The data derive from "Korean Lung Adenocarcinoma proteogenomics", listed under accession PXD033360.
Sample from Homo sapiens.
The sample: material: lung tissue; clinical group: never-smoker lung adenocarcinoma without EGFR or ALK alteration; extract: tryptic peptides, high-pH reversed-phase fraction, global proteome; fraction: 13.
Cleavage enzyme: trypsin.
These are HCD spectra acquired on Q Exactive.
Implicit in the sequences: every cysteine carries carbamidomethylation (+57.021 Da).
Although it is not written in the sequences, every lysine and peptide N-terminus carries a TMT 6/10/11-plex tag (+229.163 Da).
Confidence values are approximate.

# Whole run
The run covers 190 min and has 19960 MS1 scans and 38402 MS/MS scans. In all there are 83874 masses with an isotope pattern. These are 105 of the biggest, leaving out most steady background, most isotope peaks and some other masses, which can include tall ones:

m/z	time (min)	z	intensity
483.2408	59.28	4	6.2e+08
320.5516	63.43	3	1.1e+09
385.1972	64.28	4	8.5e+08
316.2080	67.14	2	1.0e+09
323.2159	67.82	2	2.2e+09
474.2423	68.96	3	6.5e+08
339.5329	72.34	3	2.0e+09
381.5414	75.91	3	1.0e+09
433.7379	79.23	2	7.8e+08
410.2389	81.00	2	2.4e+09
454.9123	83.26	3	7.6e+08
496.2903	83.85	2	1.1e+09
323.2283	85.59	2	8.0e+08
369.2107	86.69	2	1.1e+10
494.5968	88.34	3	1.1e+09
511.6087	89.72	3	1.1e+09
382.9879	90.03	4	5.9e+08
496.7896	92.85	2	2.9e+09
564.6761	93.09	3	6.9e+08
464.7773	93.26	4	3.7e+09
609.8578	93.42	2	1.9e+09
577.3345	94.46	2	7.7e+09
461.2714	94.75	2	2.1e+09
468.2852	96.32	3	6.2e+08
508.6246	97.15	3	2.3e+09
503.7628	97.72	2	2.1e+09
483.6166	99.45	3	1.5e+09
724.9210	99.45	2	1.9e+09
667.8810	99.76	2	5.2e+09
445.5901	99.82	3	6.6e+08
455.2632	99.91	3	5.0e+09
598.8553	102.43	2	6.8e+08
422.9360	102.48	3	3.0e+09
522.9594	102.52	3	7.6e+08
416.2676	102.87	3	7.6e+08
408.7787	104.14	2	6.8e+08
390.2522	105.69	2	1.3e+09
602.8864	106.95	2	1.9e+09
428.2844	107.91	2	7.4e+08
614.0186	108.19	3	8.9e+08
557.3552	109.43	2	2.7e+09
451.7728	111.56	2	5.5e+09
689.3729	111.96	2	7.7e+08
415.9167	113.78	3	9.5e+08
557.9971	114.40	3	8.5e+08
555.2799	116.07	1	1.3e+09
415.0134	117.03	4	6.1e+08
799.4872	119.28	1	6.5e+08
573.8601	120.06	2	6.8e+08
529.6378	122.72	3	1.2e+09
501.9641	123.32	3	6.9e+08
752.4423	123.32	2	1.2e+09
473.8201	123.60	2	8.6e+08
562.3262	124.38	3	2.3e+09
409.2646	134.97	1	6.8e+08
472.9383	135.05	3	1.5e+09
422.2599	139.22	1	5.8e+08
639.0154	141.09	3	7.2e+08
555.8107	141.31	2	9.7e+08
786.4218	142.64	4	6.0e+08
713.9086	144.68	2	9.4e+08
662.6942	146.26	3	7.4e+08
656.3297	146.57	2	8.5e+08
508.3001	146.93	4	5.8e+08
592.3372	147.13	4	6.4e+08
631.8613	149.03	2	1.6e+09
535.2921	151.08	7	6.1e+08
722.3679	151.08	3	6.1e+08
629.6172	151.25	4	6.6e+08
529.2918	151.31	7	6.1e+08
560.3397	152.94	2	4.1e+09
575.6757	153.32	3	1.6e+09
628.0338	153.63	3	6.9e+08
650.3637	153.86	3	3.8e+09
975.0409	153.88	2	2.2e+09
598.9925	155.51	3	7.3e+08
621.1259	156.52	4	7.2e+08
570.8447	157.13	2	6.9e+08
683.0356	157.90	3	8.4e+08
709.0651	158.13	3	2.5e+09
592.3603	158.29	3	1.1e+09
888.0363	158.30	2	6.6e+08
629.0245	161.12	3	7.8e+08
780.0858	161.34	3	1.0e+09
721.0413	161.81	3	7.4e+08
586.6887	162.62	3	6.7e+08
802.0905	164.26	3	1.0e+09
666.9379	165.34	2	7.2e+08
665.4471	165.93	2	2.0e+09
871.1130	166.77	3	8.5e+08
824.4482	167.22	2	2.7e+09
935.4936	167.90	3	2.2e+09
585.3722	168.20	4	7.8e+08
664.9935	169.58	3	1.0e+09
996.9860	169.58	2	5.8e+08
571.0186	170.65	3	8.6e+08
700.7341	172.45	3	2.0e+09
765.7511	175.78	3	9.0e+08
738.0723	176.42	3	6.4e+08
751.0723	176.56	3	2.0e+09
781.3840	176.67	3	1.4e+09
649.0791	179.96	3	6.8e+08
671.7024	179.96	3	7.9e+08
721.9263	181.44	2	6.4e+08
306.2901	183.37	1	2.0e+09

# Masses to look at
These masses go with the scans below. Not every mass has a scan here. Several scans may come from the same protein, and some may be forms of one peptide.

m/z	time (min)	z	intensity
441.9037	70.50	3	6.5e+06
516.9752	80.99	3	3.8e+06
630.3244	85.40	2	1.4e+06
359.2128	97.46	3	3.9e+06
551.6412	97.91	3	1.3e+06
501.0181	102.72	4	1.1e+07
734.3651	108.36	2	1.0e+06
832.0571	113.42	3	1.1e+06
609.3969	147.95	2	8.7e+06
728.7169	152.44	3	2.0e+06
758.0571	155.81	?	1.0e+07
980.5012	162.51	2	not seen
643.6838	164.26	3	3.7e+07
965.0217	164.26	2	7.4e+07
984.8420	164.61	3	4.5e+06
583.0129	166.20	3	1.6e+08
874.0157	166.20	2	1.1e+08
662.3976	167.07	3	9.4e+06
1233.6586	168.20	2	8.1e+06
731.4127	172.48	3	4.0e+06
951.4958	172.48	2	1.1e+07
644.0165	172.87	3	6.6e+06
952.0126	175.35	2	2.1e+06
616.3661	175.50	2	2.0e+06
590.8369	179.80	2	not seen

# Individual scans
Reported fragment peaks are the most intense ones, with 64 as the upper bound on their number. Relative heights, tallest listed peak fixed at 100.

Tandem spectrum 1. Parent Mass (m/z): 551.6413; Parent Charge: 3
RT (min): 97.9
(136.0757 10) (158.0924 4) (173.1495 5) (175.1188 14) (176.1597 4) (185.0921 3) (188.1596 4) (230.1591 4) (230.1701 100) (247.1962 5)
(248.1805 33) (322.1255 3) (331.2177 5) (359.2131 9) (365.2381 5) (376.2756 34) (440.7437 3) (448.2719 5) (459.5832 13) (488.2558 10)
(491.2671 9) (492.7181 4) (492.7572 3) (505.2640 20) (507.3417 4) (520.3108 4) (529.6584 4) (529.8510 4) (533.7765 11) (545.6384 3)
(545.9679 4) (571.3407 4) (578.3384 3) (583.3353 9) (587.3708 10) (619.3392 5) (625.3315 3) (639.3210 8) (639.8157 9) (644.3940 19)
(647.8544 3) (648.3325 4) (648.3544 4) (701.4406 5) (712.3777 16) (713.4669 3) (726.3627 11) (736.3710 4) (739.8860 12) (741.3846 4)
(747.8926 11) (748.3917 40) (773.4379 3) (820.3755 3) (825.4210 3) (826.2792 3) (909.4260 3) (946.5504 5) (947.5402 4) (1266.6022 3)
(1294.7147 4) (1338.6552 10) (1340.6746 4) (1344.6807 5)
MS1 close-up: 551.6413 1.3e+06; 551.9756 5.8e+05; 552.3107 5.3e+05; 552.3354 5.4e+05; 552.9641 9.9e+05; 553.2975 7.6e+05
Candidate: no reliable match

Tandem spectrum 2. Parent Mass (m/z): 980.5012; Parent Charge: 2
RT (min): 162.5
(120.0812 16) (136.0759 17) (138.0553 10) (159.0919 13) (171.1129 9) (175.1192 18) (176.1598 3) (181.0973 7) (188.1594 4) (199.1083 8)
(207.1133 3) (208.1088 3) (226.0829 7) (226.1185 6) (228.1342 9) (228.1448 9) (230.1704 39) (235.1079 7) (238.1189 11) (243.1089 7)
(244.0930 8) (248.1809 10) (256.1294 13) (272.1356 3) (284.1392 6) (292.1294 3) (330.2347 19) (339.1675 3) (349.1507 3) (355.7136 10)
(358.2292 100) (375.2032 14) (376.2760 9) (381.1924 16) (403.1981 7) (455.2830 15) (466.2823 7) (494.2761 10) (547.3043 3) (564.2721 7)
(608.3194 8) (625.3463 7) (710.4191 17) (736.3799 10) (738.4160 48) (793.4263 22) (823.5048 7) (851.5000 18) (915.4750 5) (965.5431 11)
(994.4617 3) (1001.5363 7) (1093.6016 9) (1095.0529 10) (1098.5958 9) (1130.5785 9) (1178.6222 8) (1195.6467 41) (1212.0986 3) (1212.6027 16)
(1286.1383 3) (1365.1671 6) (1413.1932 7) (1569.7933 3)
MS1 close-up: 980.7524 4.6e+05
Candidate: no peptide assigned

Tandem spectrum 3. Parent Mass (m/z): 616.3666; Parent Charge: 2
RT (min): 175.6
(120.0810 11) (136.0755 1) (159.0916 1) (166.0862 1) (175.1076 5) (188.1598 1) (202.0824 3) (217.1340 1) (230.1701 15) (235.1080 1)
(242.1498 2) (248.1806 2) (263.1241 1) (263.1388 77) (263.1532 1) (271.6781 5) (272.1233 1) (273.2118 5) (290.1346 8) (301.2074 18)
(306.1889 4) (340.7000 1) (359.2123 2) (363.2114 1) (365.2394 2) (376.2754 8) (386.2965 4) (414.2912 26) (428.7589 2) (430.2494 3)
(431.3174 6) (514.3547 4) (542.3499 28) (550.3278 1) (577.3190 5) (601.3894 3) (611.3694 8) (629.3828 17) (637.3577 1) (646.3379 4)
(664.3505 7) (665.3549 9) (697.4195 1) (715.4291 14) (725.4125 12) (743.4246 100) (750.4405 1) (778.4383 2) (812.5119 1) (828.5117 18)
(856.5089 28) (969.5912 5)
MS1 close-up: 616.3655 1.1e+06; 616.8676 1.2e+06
Candidate: ALQSNIIPF, 99%
Source protein: Importin subunit beta-1 (KPNB1, Q14974)
Ion assignments: 743.4246 b(5) | 263.1388 y(2) | 542.3499 b(3) | 856.5089 b(6) | 414.2912 b(2) | 301.2074 b(1) | 828.5117 a(6) | 629.3828 b(4) | 230.1701 tag ion | 715.4291 a(5) | 725.4125 b(5)-H2O | 120.0810 Imm-F | 611.3694 b(4)-H2O | 273.2118 a(1) | 969.5912 b(7) | 514.3547 a(3) | 386.2965 a(2) | 202.0824 int. SN | 601.3894 a(4) | 242.1498 int. LQ | 166.0862 y(1)

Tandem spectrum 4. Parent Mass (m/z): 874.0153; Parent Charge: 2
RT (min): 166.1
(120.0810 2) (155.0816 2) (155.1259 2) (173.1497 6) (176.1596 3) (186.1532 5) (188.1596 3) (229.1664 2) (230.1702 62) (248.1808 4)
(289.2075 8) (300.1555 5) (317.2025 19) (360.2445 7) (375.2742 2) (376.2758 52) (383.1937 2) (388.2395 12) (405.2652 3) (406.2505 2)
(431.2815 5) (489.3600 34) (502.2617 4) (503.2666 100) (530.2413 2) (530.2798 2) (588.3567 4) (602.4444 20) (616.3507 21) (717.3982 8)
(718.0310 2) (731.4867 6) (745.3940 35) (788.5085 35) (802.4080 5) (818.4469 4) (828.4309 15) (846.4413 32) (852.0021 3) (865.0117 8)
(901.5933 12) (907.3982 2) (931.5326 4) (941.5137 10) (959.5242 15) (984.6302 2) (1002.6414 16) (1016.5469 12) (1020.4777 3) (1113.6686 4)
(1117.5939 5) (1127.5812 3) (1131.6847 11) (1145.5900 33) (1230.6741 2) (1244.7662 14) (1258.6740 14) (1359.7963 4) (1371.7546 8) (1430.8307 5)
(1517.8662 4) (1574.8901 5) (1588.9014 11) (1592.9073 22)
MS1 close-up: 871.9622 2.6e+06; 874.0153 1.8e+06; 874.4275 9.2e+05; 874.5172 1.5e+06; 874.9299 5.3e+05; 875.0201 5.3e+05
Candidate: SADIETIGEILK, 99%
Source protein: Heterogeneous nuclear ribonucleoprotein K (HNRNPK, P61978)
Ion assignments: 503.2666 b(3) | 230.1702 tag ion | 376.2758 y(1) | 788.5085 y(5) | 745.3940 b(5) | 489.3600 y(2) | 1145.5900 b(9) | 846.4413 b(6) | 616.3507 b(4) | 602.4444 y(3) | 317.2025 b(1) | 1002.6414 y(7) | 959.5242 b(7) | 828.4309 b(6)-H2O | 1244.7662 y(9) | 1258.6740 b(10) | 901.5933 y(6) | 388.2395 b(2) | 1016.5469 b(8) | 1131.6847 y(8) | 941.5137 b(7)-H2O | 865.0117 parent-H2O^2 | 1371.7546 b(11) | 717.3982 a(5) | 289.2075 a(1) | 360.2445 a(2) | 731.4867 y(4) | 300.1555 int. ADI | 1430.8307 y(11) | 1117.5939 a(9) | 818.4469 a(6) | 588.3567 a(4) | 931.5326 a(7) | 1359.7963 y(10) | 1113.6686 y(8)-H2O | 1127.5812 b(9)-H2O | 1230.6741 a(10) | 984.6302 y(7)-H2O

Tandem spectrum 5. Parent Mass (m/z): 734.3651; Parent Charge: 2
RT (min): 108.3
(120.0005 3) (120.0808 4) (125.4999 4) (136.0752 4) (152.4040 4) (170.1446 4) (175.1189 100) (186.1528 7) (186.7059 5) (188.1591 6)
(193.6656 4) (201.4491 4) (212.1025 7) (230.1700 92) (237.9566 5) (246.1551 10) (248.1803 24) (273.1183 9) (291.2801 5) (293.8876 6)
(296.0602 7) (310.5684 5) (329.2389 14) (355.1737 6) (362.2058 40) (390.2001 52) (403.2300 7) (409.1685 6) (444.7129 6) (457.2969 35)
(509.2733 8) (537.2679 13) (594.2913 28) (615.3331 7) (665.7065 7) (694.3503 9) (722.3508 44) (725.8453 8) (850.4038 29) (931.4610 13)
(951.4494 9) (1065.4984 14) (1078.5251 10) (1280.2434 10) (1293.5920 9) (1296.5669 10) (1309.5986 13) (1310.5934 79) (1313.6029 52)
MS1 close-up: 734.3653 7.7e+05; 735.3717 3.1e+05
Candidate: CFGQQTNLDR, 99%
Source protein: Histone-lysine N-methyltransferase PRDM16 (PRDM16, Q9HAZ2) (or a close relative)
Ion assignments: 175.1189 y(1) | 230.1700 tag ion | 390.2001 b(1) | 722.3508 b(4) | 362.2058 a(1) | 850.4038 b(5) | 594.2913 b(3) | 1065.4984 b(7) | 537.2679 b(2) | 931.4610 y(8) | 1078.5251 y(9) | 273.1183 y(2)-NH3 | 951.4494 b(6) | 694.3503 a(4) | 725.8453 parent-NH3^2 | 509.2733 a(2) | 403.2300 y(3) | 120.0808 Imm-F

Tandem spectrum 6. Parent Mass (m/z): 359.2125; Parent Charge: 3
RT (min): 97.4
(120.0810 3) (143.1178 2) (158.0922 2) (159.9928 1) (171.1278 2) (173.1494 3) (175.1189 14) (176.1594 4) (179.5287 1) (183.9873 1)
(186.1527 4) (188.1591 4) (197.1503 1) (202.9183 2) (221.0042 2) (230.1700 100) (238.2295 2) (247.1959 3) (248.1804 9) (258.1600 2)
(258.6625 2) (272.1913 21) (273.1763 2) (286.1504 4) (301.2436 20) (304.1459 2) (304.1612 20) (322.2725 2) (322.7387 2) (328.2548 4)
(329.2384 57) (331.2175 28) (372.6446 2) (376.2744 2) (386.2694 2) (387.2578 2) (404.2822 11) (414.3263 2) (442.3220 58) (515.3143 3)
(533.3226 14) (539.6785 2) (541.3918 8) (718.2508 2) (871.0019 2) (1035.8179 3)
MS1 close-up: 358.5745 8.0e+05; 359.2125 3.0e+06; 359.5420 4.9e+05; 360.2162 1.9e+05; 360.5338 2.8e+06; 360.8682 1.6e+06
Candidate: no confident match

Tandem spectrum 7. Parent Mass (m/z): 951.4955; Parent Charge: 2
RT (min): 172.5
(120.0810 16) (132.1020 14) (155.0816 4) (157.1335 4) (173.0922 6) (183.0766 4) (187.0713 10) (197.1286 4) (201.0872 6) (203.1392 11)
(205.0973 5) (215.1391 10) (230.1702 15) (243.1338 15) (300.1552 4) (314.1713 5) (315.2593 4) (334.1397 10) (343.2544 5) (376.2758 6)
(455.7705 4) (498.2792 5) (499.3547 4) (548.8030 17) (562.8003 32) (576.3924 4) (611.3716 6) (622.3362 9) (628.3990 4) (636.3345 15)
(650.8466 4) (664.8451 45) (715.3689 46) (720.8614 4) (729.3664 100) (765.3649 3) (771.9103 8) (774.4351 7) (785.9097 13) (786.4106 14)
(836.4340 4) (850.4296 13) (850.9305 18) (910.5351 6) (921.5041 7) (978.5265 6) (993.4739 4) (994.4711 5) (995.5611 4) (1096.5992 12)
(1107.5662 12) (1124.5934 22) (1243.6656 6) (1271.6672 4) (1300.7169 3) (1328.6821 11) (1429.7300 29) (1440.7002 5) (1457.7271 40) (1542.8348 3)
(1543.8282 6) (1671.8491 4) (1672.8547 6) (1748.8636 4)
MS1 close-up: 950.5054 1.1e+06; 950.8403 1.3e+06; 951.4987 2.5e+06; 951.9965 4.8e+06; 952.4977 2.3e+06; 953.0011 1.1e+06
Candidate: IREYFGEFGEIEAI, 99%
Source protein: Isoform 3 of Heterogeneous nuclear ribonucleoprotein A/B (HNRNPAB, Q99729-3) (or a close relative)
Ion assignments: 729.3664 b(10)^2 | 664.8451 b(9)^2 | 1457.7271 b(10) | 562.8003 b(7)^2 | 1429.7300 a(10) | 1124.5934 b(7) | 850.9305 b(12)^2+i | 120.0810 Imm-F | 243.1338 int. EI | 230.1702 tag ion | 636.3345 b(8)^2 | 786.4106 b(11)^2+i | 132.1020 y(1) | 785.9097 b(11)^2 | 850.4296 b(12)^2 | 1096.5992 a(7) | 1107.5662 b(7)-NH3 | 203.1392 y(2) | 1328.6821 b(9) | 187.0713 int. GE | 215.1391 int. EI-CO | 334.1397 int. FGE | 774.4351 b(4)-NH3 | 921.5041 b(5)-NH3 | 611.3716 b(3)-NH3 | 1243.6656 a(8) | 173.0922 int. EA-CO | 201.0872 int. EA | 978.5265 b(6)-NH3 | 314.1713 y(3)-H2O | 1440.7002 b(10)-NH3 | 205.0973 int. FG | 343.2544 b(1) | 315.2593 a(1) | 1271.6672 b(8) | 499.3547 b(2) | 628.3990 b(3) | 300.1552 int. GEI | 183.0766 int. EA-H2O

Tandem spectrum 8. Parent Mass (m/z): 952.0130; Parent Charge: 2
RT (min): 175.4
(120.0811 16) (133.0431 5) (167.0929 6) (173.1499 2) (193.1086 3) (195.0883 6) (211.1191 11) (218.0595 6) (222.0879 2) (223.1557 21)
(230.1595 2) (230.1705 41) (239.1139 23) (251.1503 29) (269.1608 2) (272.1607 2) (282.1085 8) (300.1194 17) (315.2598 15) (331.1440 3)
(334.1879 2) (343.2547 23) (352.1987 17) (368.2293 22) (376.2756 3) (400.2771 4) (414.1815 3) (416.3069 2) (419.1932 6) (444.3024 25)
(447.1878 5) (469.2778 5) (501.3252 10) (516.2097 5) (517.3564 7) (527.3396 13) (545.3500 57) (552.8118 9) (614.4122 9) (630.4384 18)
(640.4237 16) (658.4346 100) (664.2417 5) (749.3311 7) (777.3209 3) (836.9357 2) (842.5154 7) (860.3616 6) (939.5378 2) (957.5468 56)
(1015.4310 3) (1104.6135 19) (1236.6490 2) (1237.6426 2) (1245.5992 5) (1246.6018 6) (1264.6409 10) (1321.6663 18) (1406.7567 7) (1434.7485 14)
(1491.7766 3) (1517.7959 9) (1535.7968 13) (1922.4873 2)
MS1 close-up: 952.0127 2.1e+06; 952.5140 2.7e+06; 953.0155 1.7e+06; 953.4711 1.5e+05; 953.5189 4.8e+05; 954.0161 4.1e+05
Candidate: not identified

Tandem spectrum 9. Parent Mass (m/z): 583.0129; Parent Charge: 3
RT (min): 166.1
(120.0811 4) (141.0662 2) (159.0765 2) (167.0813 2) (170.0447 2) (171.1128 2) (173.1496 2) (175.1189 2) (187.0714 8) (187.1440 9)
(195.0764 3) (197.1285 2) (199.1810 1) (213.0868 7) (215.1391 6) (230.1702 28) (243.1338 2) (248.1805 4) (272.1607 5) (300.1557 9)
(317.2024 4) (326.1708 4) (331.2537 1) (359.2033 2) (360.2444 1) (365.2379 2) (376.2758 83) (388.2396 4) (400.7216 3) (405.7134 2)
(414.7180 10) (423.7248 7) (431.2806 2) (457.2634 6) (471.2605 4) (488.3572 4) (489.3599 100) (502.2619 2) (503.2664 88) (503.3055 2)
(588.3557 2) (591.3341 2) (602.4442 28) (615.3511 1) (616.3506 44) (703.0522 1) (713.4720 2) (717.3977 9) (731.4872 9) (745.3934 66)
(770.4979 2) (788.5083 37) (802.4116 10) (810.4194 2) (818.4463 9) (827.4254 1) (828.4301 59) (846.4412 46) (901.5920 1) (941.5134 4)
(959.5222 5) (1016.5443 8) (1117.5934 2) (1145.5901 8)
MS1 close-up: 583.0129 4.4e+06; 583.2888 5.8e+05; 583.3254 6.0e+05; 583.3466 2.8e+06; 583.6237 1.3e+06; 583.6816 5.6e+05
Same neutral mass as scan 4, at another charge and at about the same time. Recurring here: scan 4's b(8), b(9), y(1), y(2), y(3), y(4), y(5) and y(6).
Candidate: SADIETIGEILK, 99%
Source protein: Heterogeneous nuclear ribonucleoprotein K (HNRNPK, P61978)
Ion assignments: 489.3599 y(2) | 503.2664 b(3) | 376.2758 y(1) | 745.3934 b(5) | 828.4301 b(6)-H2O | 846.4412 b(6) | 616.3506 b(4) | 788.5083 y(5) | 230.1702 tag ion | 602.4442 y(3) | 731.4872 y(4) | 717.3977 a(5) | 187.1440 int. TI-CO | 300.1557 int. ADI | 818.4463 a(6) | 1145.5901 b(9) | 187.0714 int. AD | 1016.5443 b(8) | 457.2634 int. IETI | 215.1391 int. TI | 272.1607 int. TIG | 959.5222 b(7) | 317.2024 b(1) | 388.2396 b(2) | 941.5134 b(7)-H2O | 770.4979 y(5)-H2O | 197.1285 int. TI-H2O | 588.3557 a(4) | 243.1338 int. IE | 171.1128 int. IG | 1117.5934 a(9) | 713.4720 y(4)-H2O | 159.0765 int. AD-CO | 901.5920 y(6) | 360.2444 a(2)

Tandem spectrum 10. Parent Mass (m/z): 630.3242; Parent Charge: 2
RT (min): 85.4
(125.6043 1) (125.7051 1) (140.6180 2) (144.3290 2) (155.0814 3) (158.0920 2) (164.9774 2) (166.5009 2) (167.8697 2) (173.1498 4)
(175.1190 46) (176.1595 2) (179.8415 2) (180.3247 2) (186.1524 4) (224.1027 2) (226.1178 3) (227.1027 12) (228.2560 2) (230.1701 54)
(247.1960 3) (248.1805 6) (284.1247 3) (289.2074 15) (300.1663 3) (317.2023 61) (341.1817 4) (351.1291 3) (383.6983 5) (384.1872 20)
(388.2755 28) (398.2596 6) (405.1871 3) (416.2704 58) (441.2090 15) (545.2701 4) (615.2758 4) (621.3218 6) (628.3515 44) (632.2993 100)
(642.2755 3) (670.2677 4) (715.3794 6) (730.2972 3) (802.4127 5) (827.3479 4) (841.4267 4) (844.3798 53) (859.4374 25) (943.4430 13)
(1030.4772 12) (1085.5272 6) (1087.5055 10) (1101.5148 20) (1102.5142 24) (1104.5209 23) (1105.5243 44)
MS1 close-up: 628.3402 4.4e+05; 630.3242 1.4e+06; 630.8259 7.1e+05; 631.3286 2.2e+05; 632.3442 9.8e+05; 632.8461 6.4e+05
Candidate: SVPDSSGPER, 99%
Source protein: Heterogeneous nuclear ribonucleoprotein K (HNRNPK, P61978)
Ion assignments: 632.2993 y(6) | 317.2023 b(1) | 416.2704 b(2) | 230.1701 tag ion | 844.3798 y(8) | 175.1190 y(1) | 628.3515 b(4) | 388.2755 a(2) | 859.4374 b(7) | 384.1872 y(3)-NH3 | 289.2074 a(1) | 441.2090 y(4)-NH3 | 943.4430 y(9) | 227.1027 int. PE | 621.3218 parent-H2O^2 | 1085.5272 b(9) | 398.2596 b(2)-H2O | 715.3794 b(5) | 802.4127 b(6) | 827.3479 y(8)-NH3 | 615.2758 y(6)-NH3 | 545.2701 y(5) | 841.4267 b(7)-H2O | 155.0814 int. GP | 730.2972 y(7)-NH3 | 284.1247 int. GPE | 158.0920 y(1)-NH3

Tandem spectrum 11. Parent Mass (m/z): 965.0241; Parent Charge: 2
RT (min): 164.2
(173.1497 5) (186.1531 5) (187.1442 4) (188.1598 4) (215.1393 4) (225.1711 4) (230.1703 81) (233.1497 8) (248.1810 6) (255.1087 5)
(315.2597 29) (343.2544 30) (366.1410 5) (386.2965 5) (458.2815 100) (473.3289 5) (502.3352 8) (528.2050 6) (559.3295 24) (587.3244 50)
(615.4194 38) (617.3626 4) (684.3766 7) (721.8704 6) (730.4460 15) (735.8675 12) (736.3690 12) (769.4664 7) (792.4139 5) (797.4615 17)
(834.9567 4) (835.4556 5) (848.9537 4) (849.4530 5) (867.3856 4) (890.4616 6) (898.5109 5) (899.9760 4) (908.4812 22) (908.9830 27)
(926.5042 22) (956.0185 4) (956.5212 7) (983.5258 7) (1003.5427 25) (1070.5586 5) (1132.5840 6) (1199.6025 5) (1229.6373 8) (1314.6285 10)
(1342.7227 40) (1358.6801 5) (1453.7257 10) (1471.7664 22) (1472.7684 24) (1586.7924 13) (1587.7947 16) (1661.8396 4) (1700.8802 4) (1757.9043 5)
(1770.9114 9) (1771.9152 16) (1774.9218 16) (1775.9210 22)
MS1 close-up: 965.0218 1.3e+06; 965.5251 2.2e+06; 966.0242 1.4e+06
Candidate: IDEPLEGSEDRIITI, 99%
Source protein: Heterogeneous nuclear ribonucleoprotein K (HNRNPK, P61978)
Ion assignments: 458.2815 b(2) | 230.1703 tag ion | 587.3244 b(3) | 1342.7227 y(12) | 615.4194 y(5) | 343.2544 b(1) | 315.2597 a(1) | 1003.5427 y(9) | 559.3295 a(3) | 1472.7684 y(13)+i | 1471.7664 y(13) | 926.5042 b(6) | 797.4615 b(5) | 1587.7947 y(14)+i | 730.4460 y(6) | 1586.7924 y(14) | 736.3690 b(11)^2+i | 735.8675 b(11)^2 | 1314.6285 b(10) | 233.1497 y(2) | 983.5258 b(7) | 684.3766 b(4) | 769.4664 a(5) | 956.5212 parent-H2O^2+i | 1132.5840 y(10) | 1070.5586 b(8) | 849.4530 b(13)^2+i | 898.5109 a(6) | 792.4139 b(12)^2 | 1199.6025 b(9) | 215.1393 y(2)-H2O | 848.9537 b(13)^2 | 956.0185 parent-H2O^2

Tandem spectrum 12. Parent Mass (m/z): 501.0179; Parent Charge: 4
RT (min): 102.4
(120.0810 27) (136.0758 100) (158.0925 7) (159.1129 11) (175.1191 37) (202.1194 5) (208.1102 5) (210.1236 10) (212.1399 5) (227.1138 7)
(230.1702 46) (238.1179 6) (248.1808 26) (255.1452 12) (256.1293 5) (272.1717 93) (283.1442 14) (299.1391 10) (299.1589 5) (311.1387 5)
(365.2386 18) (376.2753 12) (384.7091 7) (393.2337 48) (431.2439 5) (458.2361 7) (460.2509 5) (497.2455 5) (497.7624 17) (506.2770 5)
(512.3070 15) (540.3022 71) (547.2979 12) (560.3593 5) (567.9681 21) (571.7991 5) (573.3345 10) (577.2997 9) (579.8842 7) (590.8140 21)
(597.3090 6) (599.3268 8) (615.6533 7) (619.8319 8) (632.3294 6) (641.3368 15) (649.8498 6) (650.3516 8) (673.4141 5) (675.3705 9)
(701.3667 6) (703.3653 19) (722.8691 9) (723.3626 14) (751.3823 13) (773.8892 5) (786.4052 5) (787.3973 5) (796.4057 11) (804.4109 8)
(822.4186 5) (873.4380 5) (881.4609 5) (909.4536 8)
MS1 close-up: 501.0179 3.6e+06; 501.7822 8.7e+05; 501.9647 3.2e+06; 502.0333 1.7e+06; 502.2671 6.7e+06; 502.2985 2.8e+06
Candidate: YFYTSVSRPGRGEPR, 99%
Source protein: HLA class I histocompatibility antigen, B alpha chain (HLA-B, P01889)
Ion assignments: 136.0758 Imm-Y | 272.1717 y(2) | 540.3022 b(2) | 393.2337 b(1) | 230.1702 tag ion | 175.1191 y(1) | 120.0810 Imm-F | 590.8140 y(11)-NH3^2 | 703.3653 b(3) | 365.2386 a(1) | 497.7624 y(9)-NH3^2 | 641.3368 y(12)-NH3^2 | 512.3070 a(2) | 283.1442 int. FY-CO | 751.3823 y(7)-NH3 | 547.2979 y(10)-NH3^2 | 255.1452 y(2)-NH3 | 796.4057 y(14)-NH3^2 | 675.3705 a(3) | 577.2997 b(13)^3 | 722.8691 y(13)-NH3^2 | 599.3268 y(11)^2 | 804.4109 b(4) | 650.3516 y(12)^2+i | 158.0925 y(1)-NH3 | 384.7091 y(7)^2 | 458.2361 y(4) | 649.8498 y(12)^2 | 597.3090 y(5)-NH3 | 873.4380 b(5)-H2O | 786.4052 b(4)-H2O | 299.1589 y(5)-NH3^2 | 506.2770 y(9)^2 | 311.1387 int. FY | 497.2455 int. PGRGE

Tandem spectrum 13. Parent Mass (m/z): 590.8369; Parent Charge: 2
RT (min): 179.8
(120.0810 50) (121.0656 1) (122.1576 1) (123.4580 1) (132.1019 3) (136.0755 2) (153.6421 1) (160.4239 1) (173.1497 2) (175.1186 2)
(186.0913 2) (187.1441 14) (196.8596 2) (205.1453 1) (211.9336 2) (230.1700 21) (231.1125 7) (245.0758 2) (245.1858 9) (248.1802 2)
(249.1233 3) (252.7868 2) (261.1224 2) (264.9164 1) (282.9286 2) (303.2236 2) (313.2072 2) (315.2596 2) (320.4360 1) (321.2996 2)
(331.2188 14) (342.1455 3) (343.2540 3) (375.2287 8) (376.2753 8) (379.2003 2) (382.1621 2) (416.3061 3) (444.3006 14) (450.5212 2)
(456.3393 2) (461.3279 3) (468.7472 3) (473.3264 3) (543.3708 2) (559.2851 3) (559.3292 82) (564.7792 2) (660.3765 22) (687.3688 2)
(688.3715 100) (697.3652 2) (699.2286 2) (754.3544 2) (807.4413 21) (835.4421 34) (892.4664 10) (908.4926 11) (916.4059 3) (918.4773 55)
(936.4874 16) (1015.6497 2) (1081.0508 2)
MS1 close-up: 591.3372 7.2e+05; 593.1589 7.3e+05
Candidate: TLDEFTII, 99%
Source protein: Complement C1r subcomponent (C1R, P00736)
Ion assignments: 688.3715 b(4) | 559.3292 b(3) | 918.4773 b(6)-H2O | 120.0810 Imm-F | 835.4421 b(5) | 660.3765 a(4) | 230.1700 tag ion | 807.4413 a(5) | 936.4874 b(6) | 331.2188 b(1) | 444.3006 b(2) | 908.4926 a(6) | 245.1858 y(2) | 231.1125 int. FT-H2O | 132.1019 y(1) | 249.1233 int. FT | 416.3061 a(2) | 245.0758 int. DE | 303.2236 a(1)

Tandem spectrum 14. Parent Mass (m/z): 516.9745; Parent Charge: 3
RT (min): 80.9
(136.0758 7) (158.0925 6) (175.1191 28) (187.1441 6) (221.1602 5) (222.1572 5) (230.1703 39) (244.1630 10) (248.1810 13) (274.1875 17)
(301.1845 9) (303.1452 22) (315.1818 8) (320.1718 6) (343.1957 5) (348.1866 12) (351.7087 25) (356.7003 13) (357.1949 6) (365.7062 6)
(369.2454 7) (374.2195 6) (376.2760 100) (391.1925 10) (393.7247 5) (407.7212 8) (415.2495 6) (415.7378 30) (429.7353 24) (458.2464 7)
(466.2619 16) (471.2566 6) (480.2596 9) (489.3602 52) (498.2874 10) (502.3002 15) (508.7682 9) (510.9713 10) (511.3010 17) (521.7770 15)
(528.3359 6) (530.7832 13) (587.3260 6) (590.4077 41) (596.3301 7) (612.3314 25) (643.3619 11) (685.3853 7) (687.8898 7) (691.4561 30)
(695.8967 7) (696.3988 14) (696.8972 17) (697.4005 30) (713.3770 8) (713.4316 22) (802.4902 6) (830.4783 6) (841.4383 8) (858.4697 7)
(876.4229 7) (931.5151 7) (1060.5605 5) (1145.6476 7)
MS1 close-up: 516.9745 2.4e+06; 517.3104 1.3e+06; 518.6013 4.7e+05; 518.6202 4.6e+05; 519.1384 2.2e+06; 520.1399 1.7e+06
Candidate: RENTQTTIK, 99%
Source protein: Heterogeneous nuclear ribonucleoprotein K (HNRNPK, P61978)
Ion assignments: 376.2760 y(1) | 489.3602 y(2) | 590.4077 y(3) | 230.1703 tag ion | 691.4561 y(4) | 612.3314 b(3)-NH3 | 429.7353 b(5)^2 | 511.3010 parent-NH3^3 | 521.7770 b(7)-H2O^2 | 530.7832 b(7)^2 | 356.7003 b(4)-H2O^2 | 498.2874 b(2)-NH3 | 510.9713 parent-H2O^3 | 480.2596 b(6)^2 | 841.4383 b(5)-NH3 | 315.1818 b(3)^2 | 713.3770 b(4)-NH3 | 858.4697 b(5) | 1145.6476 y(8)-H2O | 357.1949 b(4)-NH3^2 | 587.3260 b(8)^2 | 802.4902 y(5)-NH3 | 471.2566 b(6)-H2O^2 | 365.7062 b(4)^2 | 1060.5605 b(7)

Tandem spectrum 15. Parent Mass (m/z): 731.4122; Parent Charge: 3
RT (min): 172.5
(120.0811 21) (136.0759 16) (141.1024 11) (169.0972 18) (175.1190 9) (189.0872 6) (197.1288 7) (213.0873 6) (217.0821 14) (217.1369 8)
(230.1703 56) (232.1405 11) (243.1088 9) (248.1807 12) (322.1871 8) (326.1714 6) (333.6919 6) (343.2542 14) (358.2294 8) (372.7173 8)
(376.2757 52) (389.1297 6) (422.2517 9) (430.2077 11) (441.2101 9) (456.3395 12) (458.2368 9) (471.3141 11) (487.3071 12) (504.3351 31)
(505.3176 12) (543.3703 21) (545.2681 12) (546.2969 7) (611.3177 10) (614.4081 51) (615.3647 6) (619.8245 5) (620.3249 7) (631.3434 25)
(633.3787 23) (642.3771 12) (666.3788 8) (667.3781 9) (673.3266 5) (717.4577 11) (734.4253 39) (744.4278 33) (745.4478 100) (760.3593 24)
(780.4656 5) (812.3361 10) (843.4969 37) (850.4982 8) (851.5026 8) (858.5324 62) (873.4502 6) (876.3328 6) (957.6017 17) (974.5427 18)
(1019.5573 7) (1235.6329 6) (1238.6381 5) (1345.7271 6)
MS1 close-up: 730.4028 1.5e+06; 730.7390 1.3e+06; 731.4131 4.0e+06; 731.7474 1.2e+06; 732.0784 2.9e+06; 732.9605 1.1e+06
Candidate: LLSAMLVSEGDLTEQK, 99%
Source protein: Sister chromatid cohesion protein PDS5 homolog A (PDS5A, Q29RF7)
Ion assignments: 745.4478 b(5) | 858.5324 b(6) | 230.1703 tag ion | 376.2757 y(1) | 614.4081 b(4) | 734.4253 y(4) | 504.3351 y(2) | 633.3787 y(3) | 543.3703 b(3) | 957.6017 b(7) | 217.0821 int. SE | 343.2542 b(1) | 487.3071 y(2)-NH3 | 456.3395 b(2) | 717.4577 a(5) | 1019.5573 y(7) | 615.3647 y(3)-H2O | 189.0872 int. SE-CO | 1235.6329 y(9) | 389.1297 int. SEGD | 1345.7271 b(11)

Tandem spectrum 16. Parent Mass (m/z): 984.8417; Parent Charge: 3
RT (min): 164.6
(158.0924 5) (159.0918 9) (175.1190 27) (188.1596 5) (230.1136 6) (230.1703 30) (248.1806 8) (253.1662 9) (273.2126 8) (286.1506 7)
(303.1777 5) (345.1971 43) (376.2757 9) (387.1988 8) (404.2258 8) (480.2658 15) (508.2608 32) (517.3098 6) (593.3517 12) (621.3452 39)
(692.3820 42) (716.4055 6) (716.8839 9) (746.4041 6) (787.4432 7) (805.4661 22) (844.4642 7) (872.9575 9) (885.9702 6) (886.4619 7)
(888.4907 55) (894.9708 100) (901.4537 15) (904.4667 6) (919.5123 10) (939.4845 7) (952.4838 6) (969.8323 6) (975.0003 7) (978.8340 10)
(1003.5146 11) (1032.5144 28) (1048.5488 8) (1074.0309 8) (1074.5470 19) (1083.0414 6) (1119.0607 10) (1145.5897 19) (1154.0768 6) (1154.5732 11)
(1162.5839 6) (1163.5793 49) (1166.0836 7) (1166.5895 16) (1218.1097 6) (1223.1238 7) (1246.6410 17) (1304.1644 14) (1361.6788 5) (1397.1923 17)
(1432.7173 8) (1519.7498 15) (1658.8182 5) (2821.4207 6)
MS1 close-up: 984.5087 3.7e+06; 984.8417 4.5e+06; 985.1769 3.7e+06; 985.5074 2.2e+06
Candidate: DYIALNEDLRSWTAADTAAQITQR with an M+1 precursor, 99%
Source protein: HLA class I histocompatibility antigen, B alpha chain (HLA-B, P01889) (or a close relative)
Ion assignments: 894.9708 y(16)^2 | 888.4907 y(8) | 1163.5793 b(8) | 345.1971 b(1) | 692.3820 b(4) | 621.3452 b(3) | 508.2608 b(2) | 230.1703 tag ion | 1032.5144 b(16)^2 | 175.1190 y(1) | 805.4661 b(5) | 1074.5470 y(10) | 1145.5897 y(11) | 1246.6410 y(12) | 1166.5895 y(21)^2+i | 480.2658 a(2) | 1519.7498 y(14) | 1304.1644 y(23)^2 | 593.3517 a(3) | 1154.5732 b(19)^2+i | 1003.5146 y(9) | 919.5123 b(6) | 978.8340 parent-NH3^3 | 159.0918 Imm-W | 716.8839 b(10)^2 | 404.2258 y(3) | 1048.5488 b(7) | 387.1988 y(3)-NH3 | 1074.0309 y(19)^2 | 1432.7173 y(13) | 886.4619 y(16)-NH3^2 | 286.1506 y(2)-NH3 | 787.4432 y(7) | 1166.0836 y(21)^2 | 975.0003 b(15)^2 | 939.4845 b(14)^2 | 230.1136 int. TQ | 1083.0414 b(17)^2 | 952.4838 y(17)^2 | 1218.1097 b(20)^2 | 1154.0768 b(19)^2 | 716.4055 y(6) | 885.9702 y(16)-H2O^2 | 517.3098 y(4) | 303.1777 y(2) | 158.0924 y(1)-NH3 | 1658.8182 y(15)-NH3

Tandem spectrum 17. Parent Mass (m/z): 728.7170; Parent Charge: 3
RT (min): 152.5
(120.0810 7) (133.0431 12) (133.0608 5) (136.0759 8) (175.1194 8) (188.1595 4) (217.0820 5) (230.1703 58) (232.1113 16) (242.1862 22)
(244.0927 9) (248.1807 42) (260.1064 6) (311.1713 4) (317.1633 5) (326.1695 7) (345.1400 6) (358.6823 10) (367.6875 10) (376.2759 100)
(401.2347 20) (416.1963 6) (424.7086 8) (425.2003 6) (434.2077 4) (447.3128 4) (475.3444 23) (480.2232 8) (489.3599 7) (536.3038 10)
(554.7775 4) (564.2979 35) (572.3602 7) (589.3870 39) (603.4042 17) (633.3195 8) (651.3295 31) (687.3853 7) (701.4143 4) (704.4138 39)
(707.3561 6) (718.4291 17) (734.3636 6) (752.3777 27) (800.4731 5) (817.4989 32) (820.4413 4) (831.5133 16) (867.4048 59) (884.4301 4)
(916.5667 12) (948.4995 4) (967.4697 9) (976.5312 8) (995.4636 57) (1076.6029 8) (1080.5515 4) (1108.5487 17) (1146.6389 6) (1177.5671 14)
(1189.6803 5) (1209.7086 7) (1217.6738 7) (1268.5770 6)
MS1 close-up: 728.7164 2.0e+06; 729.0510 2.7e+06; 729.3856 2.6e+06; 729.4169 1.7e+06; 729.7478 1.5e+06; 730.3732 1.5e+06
Candidate: GNYSTDQLCVLDNVK, 99%
Source protein: HEAT repeat-containing protein 3 (HEATR3, Q7Z4Q2)
Ion assignments: 376.2759 y(1) | 867.4048 b(6) | 230.1703 tag ion | 995.4636 b(7) | 589.3870 y(3) | 704.4138 y(4) | 564.2979 b(3) | 817.4989 y(5) | 651.3295 b(4) | 752.3777 b(5) | 475.3444 y(2) | 401.2347 b(2) | 1108.5487 b(8) | 232.1113 int. CV-CO | 916.5667 y(6) | 133.0431 Imm-C(cam) | 536.3038 a(3) | 244.0927 int. DQ | 967.4697 a(7) | 633.3195 b(4)-H2O | 136.0759 Imm-Y | 1076.6029 y(7) | 572.3602 y(3)-NH3 | 687.3853 y(4)-NH3 | 734.3636 b(5)-H2O | 1268.5770 b(9) | 345.1400 int. TDQ | 260.1064 int. CV | 217.0820 int. TD | 800.4731 y(5)-NH3 | 1189.6803 y(8) | 1080.5515 a(8)

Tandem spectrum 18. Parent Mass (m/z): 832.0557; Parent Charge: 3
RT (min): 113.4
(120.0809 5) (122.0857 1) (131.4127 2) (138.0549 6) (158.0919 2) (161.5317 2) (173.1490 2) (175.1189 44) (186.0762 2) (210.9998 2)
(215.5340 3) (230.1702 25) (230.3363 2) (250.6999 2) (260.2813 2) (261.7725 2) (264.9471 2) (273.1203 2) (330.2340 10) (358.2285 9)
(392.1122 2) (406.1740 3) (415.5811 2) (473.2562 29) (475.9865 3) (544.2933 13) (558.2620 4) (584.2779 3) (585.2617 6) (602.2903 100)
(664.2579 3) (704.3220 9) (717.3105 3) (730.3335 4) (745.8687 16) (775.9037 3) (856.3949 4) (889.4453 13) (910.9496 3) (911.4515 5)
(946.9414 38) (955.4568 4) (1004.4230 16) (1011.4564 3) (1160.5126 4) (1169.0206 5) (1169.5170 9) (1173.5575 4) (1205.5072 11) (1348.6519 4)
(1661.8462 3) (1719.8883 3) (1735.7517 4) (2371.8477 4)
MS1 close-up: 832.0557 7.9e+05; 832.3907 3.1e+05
Candidate: QDACQGDSGGVFAVRDPNTDR, 90%
Source protein: Complement C1r subcomponent (C1R, P00736)
Ion assignments: 602.2903 y(5) | 175.1189 y(1) | 946.9414 b(16)^2 | 473.2562 b(2) | 230.1702 tag ion | 1004.4230 b(7) | 745.8687 y(14)^2 | 544.2933 b(3) | 1205.5072 b(10) | 330.2340 a(1) | 704.3220 b(4) | 358.2285 b(1) | 585.2617 y(5)-NH3 | 120.0809 Imm-F | 856.3949 y(7)-NH3 | 1173.5575 y(10)-NH3 | 1160.5126 b(20)^2 | 955.4568 y(8)-NH3 | 1011.4564 y(19)^2 | 717.3105 y(6) | 584.2779 y(5)-H2O | 273.1203 y(2)-NH3 | 158.0919 y(1)-NH3

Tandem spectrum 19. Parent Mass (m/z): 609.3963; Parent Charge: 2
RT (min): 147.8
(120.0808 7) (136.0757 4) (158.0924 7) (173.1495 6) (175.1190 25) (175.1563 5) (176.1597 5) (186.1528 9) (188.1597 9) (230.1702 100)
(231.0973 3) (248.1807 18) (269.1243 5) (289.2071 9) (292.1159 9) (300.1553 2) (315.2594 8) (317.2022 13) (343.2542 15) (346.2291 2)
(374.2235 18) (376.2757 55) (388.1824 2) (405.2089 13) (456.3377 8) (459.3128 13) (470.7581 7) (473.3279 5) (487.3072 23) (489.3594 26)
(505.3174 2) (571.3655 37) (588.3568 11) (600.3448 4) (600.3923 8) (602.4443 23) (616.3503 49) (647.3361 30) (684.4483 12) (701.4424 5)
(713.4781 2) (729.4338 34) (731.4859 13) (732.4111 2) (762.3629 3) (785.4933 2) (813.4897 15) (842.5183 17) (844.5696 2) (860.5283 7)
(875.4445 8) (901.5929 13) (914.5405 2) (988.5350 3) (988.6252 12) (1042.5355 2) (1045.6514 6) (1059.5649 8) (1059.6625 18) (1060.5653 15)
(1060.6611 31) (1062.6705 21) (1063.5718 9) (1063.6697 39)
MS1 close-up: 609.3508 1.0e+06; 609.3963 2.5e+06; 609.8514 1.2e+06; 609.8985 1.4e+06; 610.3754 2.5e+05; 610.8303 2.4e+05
Candidate: SGLELLK, 99%
Source protein: Sister chromatid cohesion protein PDS5 homolog A (PDS5A, Q29RF7)
Ion assignments: 230.1702 tag ion | 376.2757 y(1) | 616.3503 b(4) | 729.4338 b(5) | 489.3594 y(2) | 487.3072 b(3) | 602.4443 y(3) | 374.2235 b(2) | 842.5183 b(6) | 317.2022 b(1) | 731.4859 y(4) | 901.5929 y(6) | 459.3128 a(3) | 588.3568 a(4) | 289.2071 a(1) | 600.3923 parent-H2O^2 | 701.4424 a(5) | 844.5696 y(5) | 300.1553 int. GLE | 713.4781 y(4)-H2O | 346.2291 a(2)

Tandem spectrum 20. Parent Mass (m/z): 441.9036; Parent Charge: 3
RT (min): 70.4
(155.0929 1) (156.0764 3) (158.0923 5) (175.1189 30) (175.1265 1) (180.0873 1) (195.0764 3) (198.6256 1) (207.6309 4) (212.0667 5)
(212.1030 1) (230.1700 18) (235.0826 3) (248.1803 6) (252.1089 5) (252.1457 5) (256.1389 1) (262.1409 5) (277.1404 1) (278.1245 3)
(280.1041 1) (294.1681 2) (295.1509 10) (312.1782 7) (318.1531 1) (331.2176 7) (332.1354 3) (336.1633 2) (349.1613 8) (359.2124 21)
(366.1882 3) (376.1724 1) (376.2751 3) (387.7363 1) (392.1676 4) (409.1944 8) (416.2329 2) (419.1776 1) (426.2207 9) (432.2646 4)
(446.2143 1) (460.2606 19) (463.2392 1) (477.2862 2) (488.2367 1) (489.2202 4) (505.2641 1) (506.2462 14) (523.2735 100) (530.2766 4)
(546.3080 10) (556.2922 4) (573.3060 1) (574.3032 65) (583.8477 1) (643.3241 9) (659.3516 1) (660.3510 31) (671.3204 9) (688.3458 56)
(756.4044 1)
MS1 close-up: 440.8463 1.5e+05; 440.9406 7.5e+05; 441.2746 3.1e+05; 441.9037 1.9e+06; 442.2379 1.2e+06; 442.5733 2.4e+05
Candidate: ETNNIPNHR, 99%
Source protein: Pleckstrin homology domain-containing family A member 5 (PLEKHA5, Q9HAU0)
Ion assignments: 523.2735 y(4) | 574.3032 b(3) | 688.3458 b(4) | 660.3510 a(4) | 175.1189 y(1) | 359.2124 b(1) | 460.2606 b(2) | 230.1700 tag ion | 506.2462 y(4)-NH3 | 546.3080 a(3) | 295.1509 y(2)-NH3 | 426.2207 y(3) | 671.3204 b(4)-NH3 | 409.1944 y(3)-NH3 | 349.1613 int. PNH | 312.1782 y(2) | 331.2176 a(1) | 262.1409 y(4)^2 | 158.0923 y(1)-NH3 | 252.1089 int. NH | 432.2646 a(2) | 556.2922 b(3)-H2O | 294.1681 y(2)-H2O | 505.2641 y(4)-H2O | 212.1030 int. PN

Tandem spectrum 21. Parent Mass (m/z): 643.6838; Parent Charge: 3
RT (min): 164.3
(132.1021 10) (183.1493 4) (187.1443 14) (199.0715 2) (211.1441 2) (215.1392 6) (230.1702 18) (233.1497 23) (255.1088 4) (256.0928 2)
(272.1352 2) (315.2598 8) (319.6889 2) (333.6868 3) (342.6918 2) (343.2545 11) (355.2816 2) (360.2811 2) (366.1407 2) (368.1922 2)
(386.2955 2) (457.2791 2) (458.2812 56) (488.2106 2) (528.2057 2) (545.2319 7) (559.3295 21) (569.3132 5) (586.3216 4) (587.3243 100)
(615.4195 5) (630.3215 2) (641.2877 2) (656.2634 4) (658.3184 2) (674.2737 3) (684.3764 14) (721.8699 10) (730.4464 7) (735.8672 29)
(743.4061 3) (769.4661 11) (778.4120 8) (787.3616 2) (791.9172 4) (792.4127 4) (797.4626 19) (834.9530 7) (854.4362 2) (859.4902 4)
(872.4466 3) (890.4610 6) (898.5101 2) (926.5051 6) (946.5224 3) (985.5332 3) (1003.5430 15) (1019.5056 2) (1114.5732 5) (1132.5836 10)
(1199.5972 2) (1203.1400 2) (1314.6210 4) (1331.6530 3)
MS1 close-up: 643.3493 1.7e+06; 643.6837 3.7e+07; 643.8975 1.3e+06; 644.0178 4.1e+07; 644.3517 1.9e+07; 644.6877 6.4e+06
The same neutral mass as scan 11, in a different charge state and at about the same time. The peaks in common include scan 11's b(10), b(11)^2, b(12)^2, y(2), y(5), y(6), y(9) and y(10).
Candidate: IDEPLEGSEDRIITI, 99%
Source protein: Heterogeneous nuclear ribonucleoprotein K (HNRNPK, P61978)
Ion assignments: 587.3243 b(3) | 458.2812 b(2) | 735.8672 b(11)^2 | 233.1497 y(2) | 559.3295 a(3) | 797.4626 b(5) | 230.1702 tag ion | 1003.5430 y(9) | 684.3764 b(4) | 343.2545 b(1) | 769.4661 a(5) | 132.1021 y(1) | 1132.5836 y(10) | 315.2598 a(1) | 730.4464 y(6) | 215.1392 y(2)-H2O | 926.5051 b(6) | 615.4195 y(5) | 1114.5732 y(10)-H2O | 569.3132 b(3)-H2O | 792.4127 b(12)^2 | 1314.6210 b(10) | 859.4902 y(7) | 183.1493 int. PL-CO | 946.5224 y(8) | 985.5332 y(9)-H2O | 211.1441 int. PL | 1199.5972 b(9) | 898.5101 a(6) | 272.1352 int. DR | 488.2106 int. SEDR

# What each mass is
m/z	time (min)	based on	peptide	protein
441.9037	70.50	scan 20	ETNNIPNHR	PLEKHA5
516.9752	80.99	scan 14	RENTQTTIK	HNRNPK
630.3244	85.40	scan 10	SVPDSSGPER	HNRNPK
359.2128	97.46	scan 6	unknown	-
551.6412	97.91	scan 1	unknown	-
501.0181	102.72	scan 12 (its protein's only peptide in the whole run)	YFYTSVSRPGRGEPR	HLA-B (rests on one peptide)
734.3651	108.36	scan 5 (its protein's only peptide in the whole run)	CFGQQTNLDR	PRDM16 (or a close relative) (rests on one peptide)
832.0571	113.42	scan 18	QDACQGDSGGVFAVRDPNTDR	C1R
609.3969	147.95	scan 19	SGLELLK	PDS5A
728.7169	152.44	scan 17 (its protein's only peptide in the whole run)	GNYSTDQLCVLDNVK	HEATR3 (rests on one peptide)
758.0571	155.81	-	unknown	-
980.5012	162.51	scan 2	unknown	-
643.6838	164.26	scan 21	IDEPLEGSEDRIITI	HNRNPK
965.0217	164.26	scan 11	IDEPLEGSEDRIITI	HNRNPK
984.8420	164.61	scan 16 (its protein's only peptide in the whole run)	DYIALNEDLRSWTAADTAAQITQR with an M+1 precursor	HLA-B (or a close relative) (rests on one peptide)
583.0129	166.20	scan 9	SADIETIGEILK	HNRNPK
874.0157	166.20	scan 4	SADIETIGEILK	HNRNPK
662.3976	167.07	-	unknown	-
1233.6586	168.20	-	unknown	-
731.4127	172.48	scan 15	LLSAMLVSEGDLTEQK	PDS5A
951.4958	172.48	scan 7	IREYFGEFGEIEAI	HNRNPAB (or a close relative)
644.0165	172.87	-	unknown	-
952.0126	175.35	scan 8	unknown	-
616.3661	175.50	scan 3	ALQSNIIPF	KPNB1
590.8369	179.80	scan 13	TLDEFTII	C1R

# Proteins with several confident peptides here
- Scans 4, 9, 10, 11, 14 and 21: 4 peptides of Heterogeneous nuclear ribonucleoprotein K (HNRNPK, P61978). These scans cover residues 77-86, 91-102, 171-179 and 423-437 of its 463 residues.
- Scans 12 and 16: 2 peptides of HLA class I histocompatibility antigen, B alpha chain (HLA-B, P01889). These scans cover residues 31-45 and 146-169 of its 362 residues. 1 of the peptides could also come from a close relative.
- Scans 13 and 18: 2 peptides of Complement C1r subcomponent (C1R, P00736). These scans cover residues 314-321 and 647-667 of its 705 residues.
- Scans 15 and 19: 2 peptides of Sister chromatid cohesion protein PDS5 homolog A (PDS5A, Q29RF7). These scans cover residues 658-664 and 863-878 of its 1337 residues.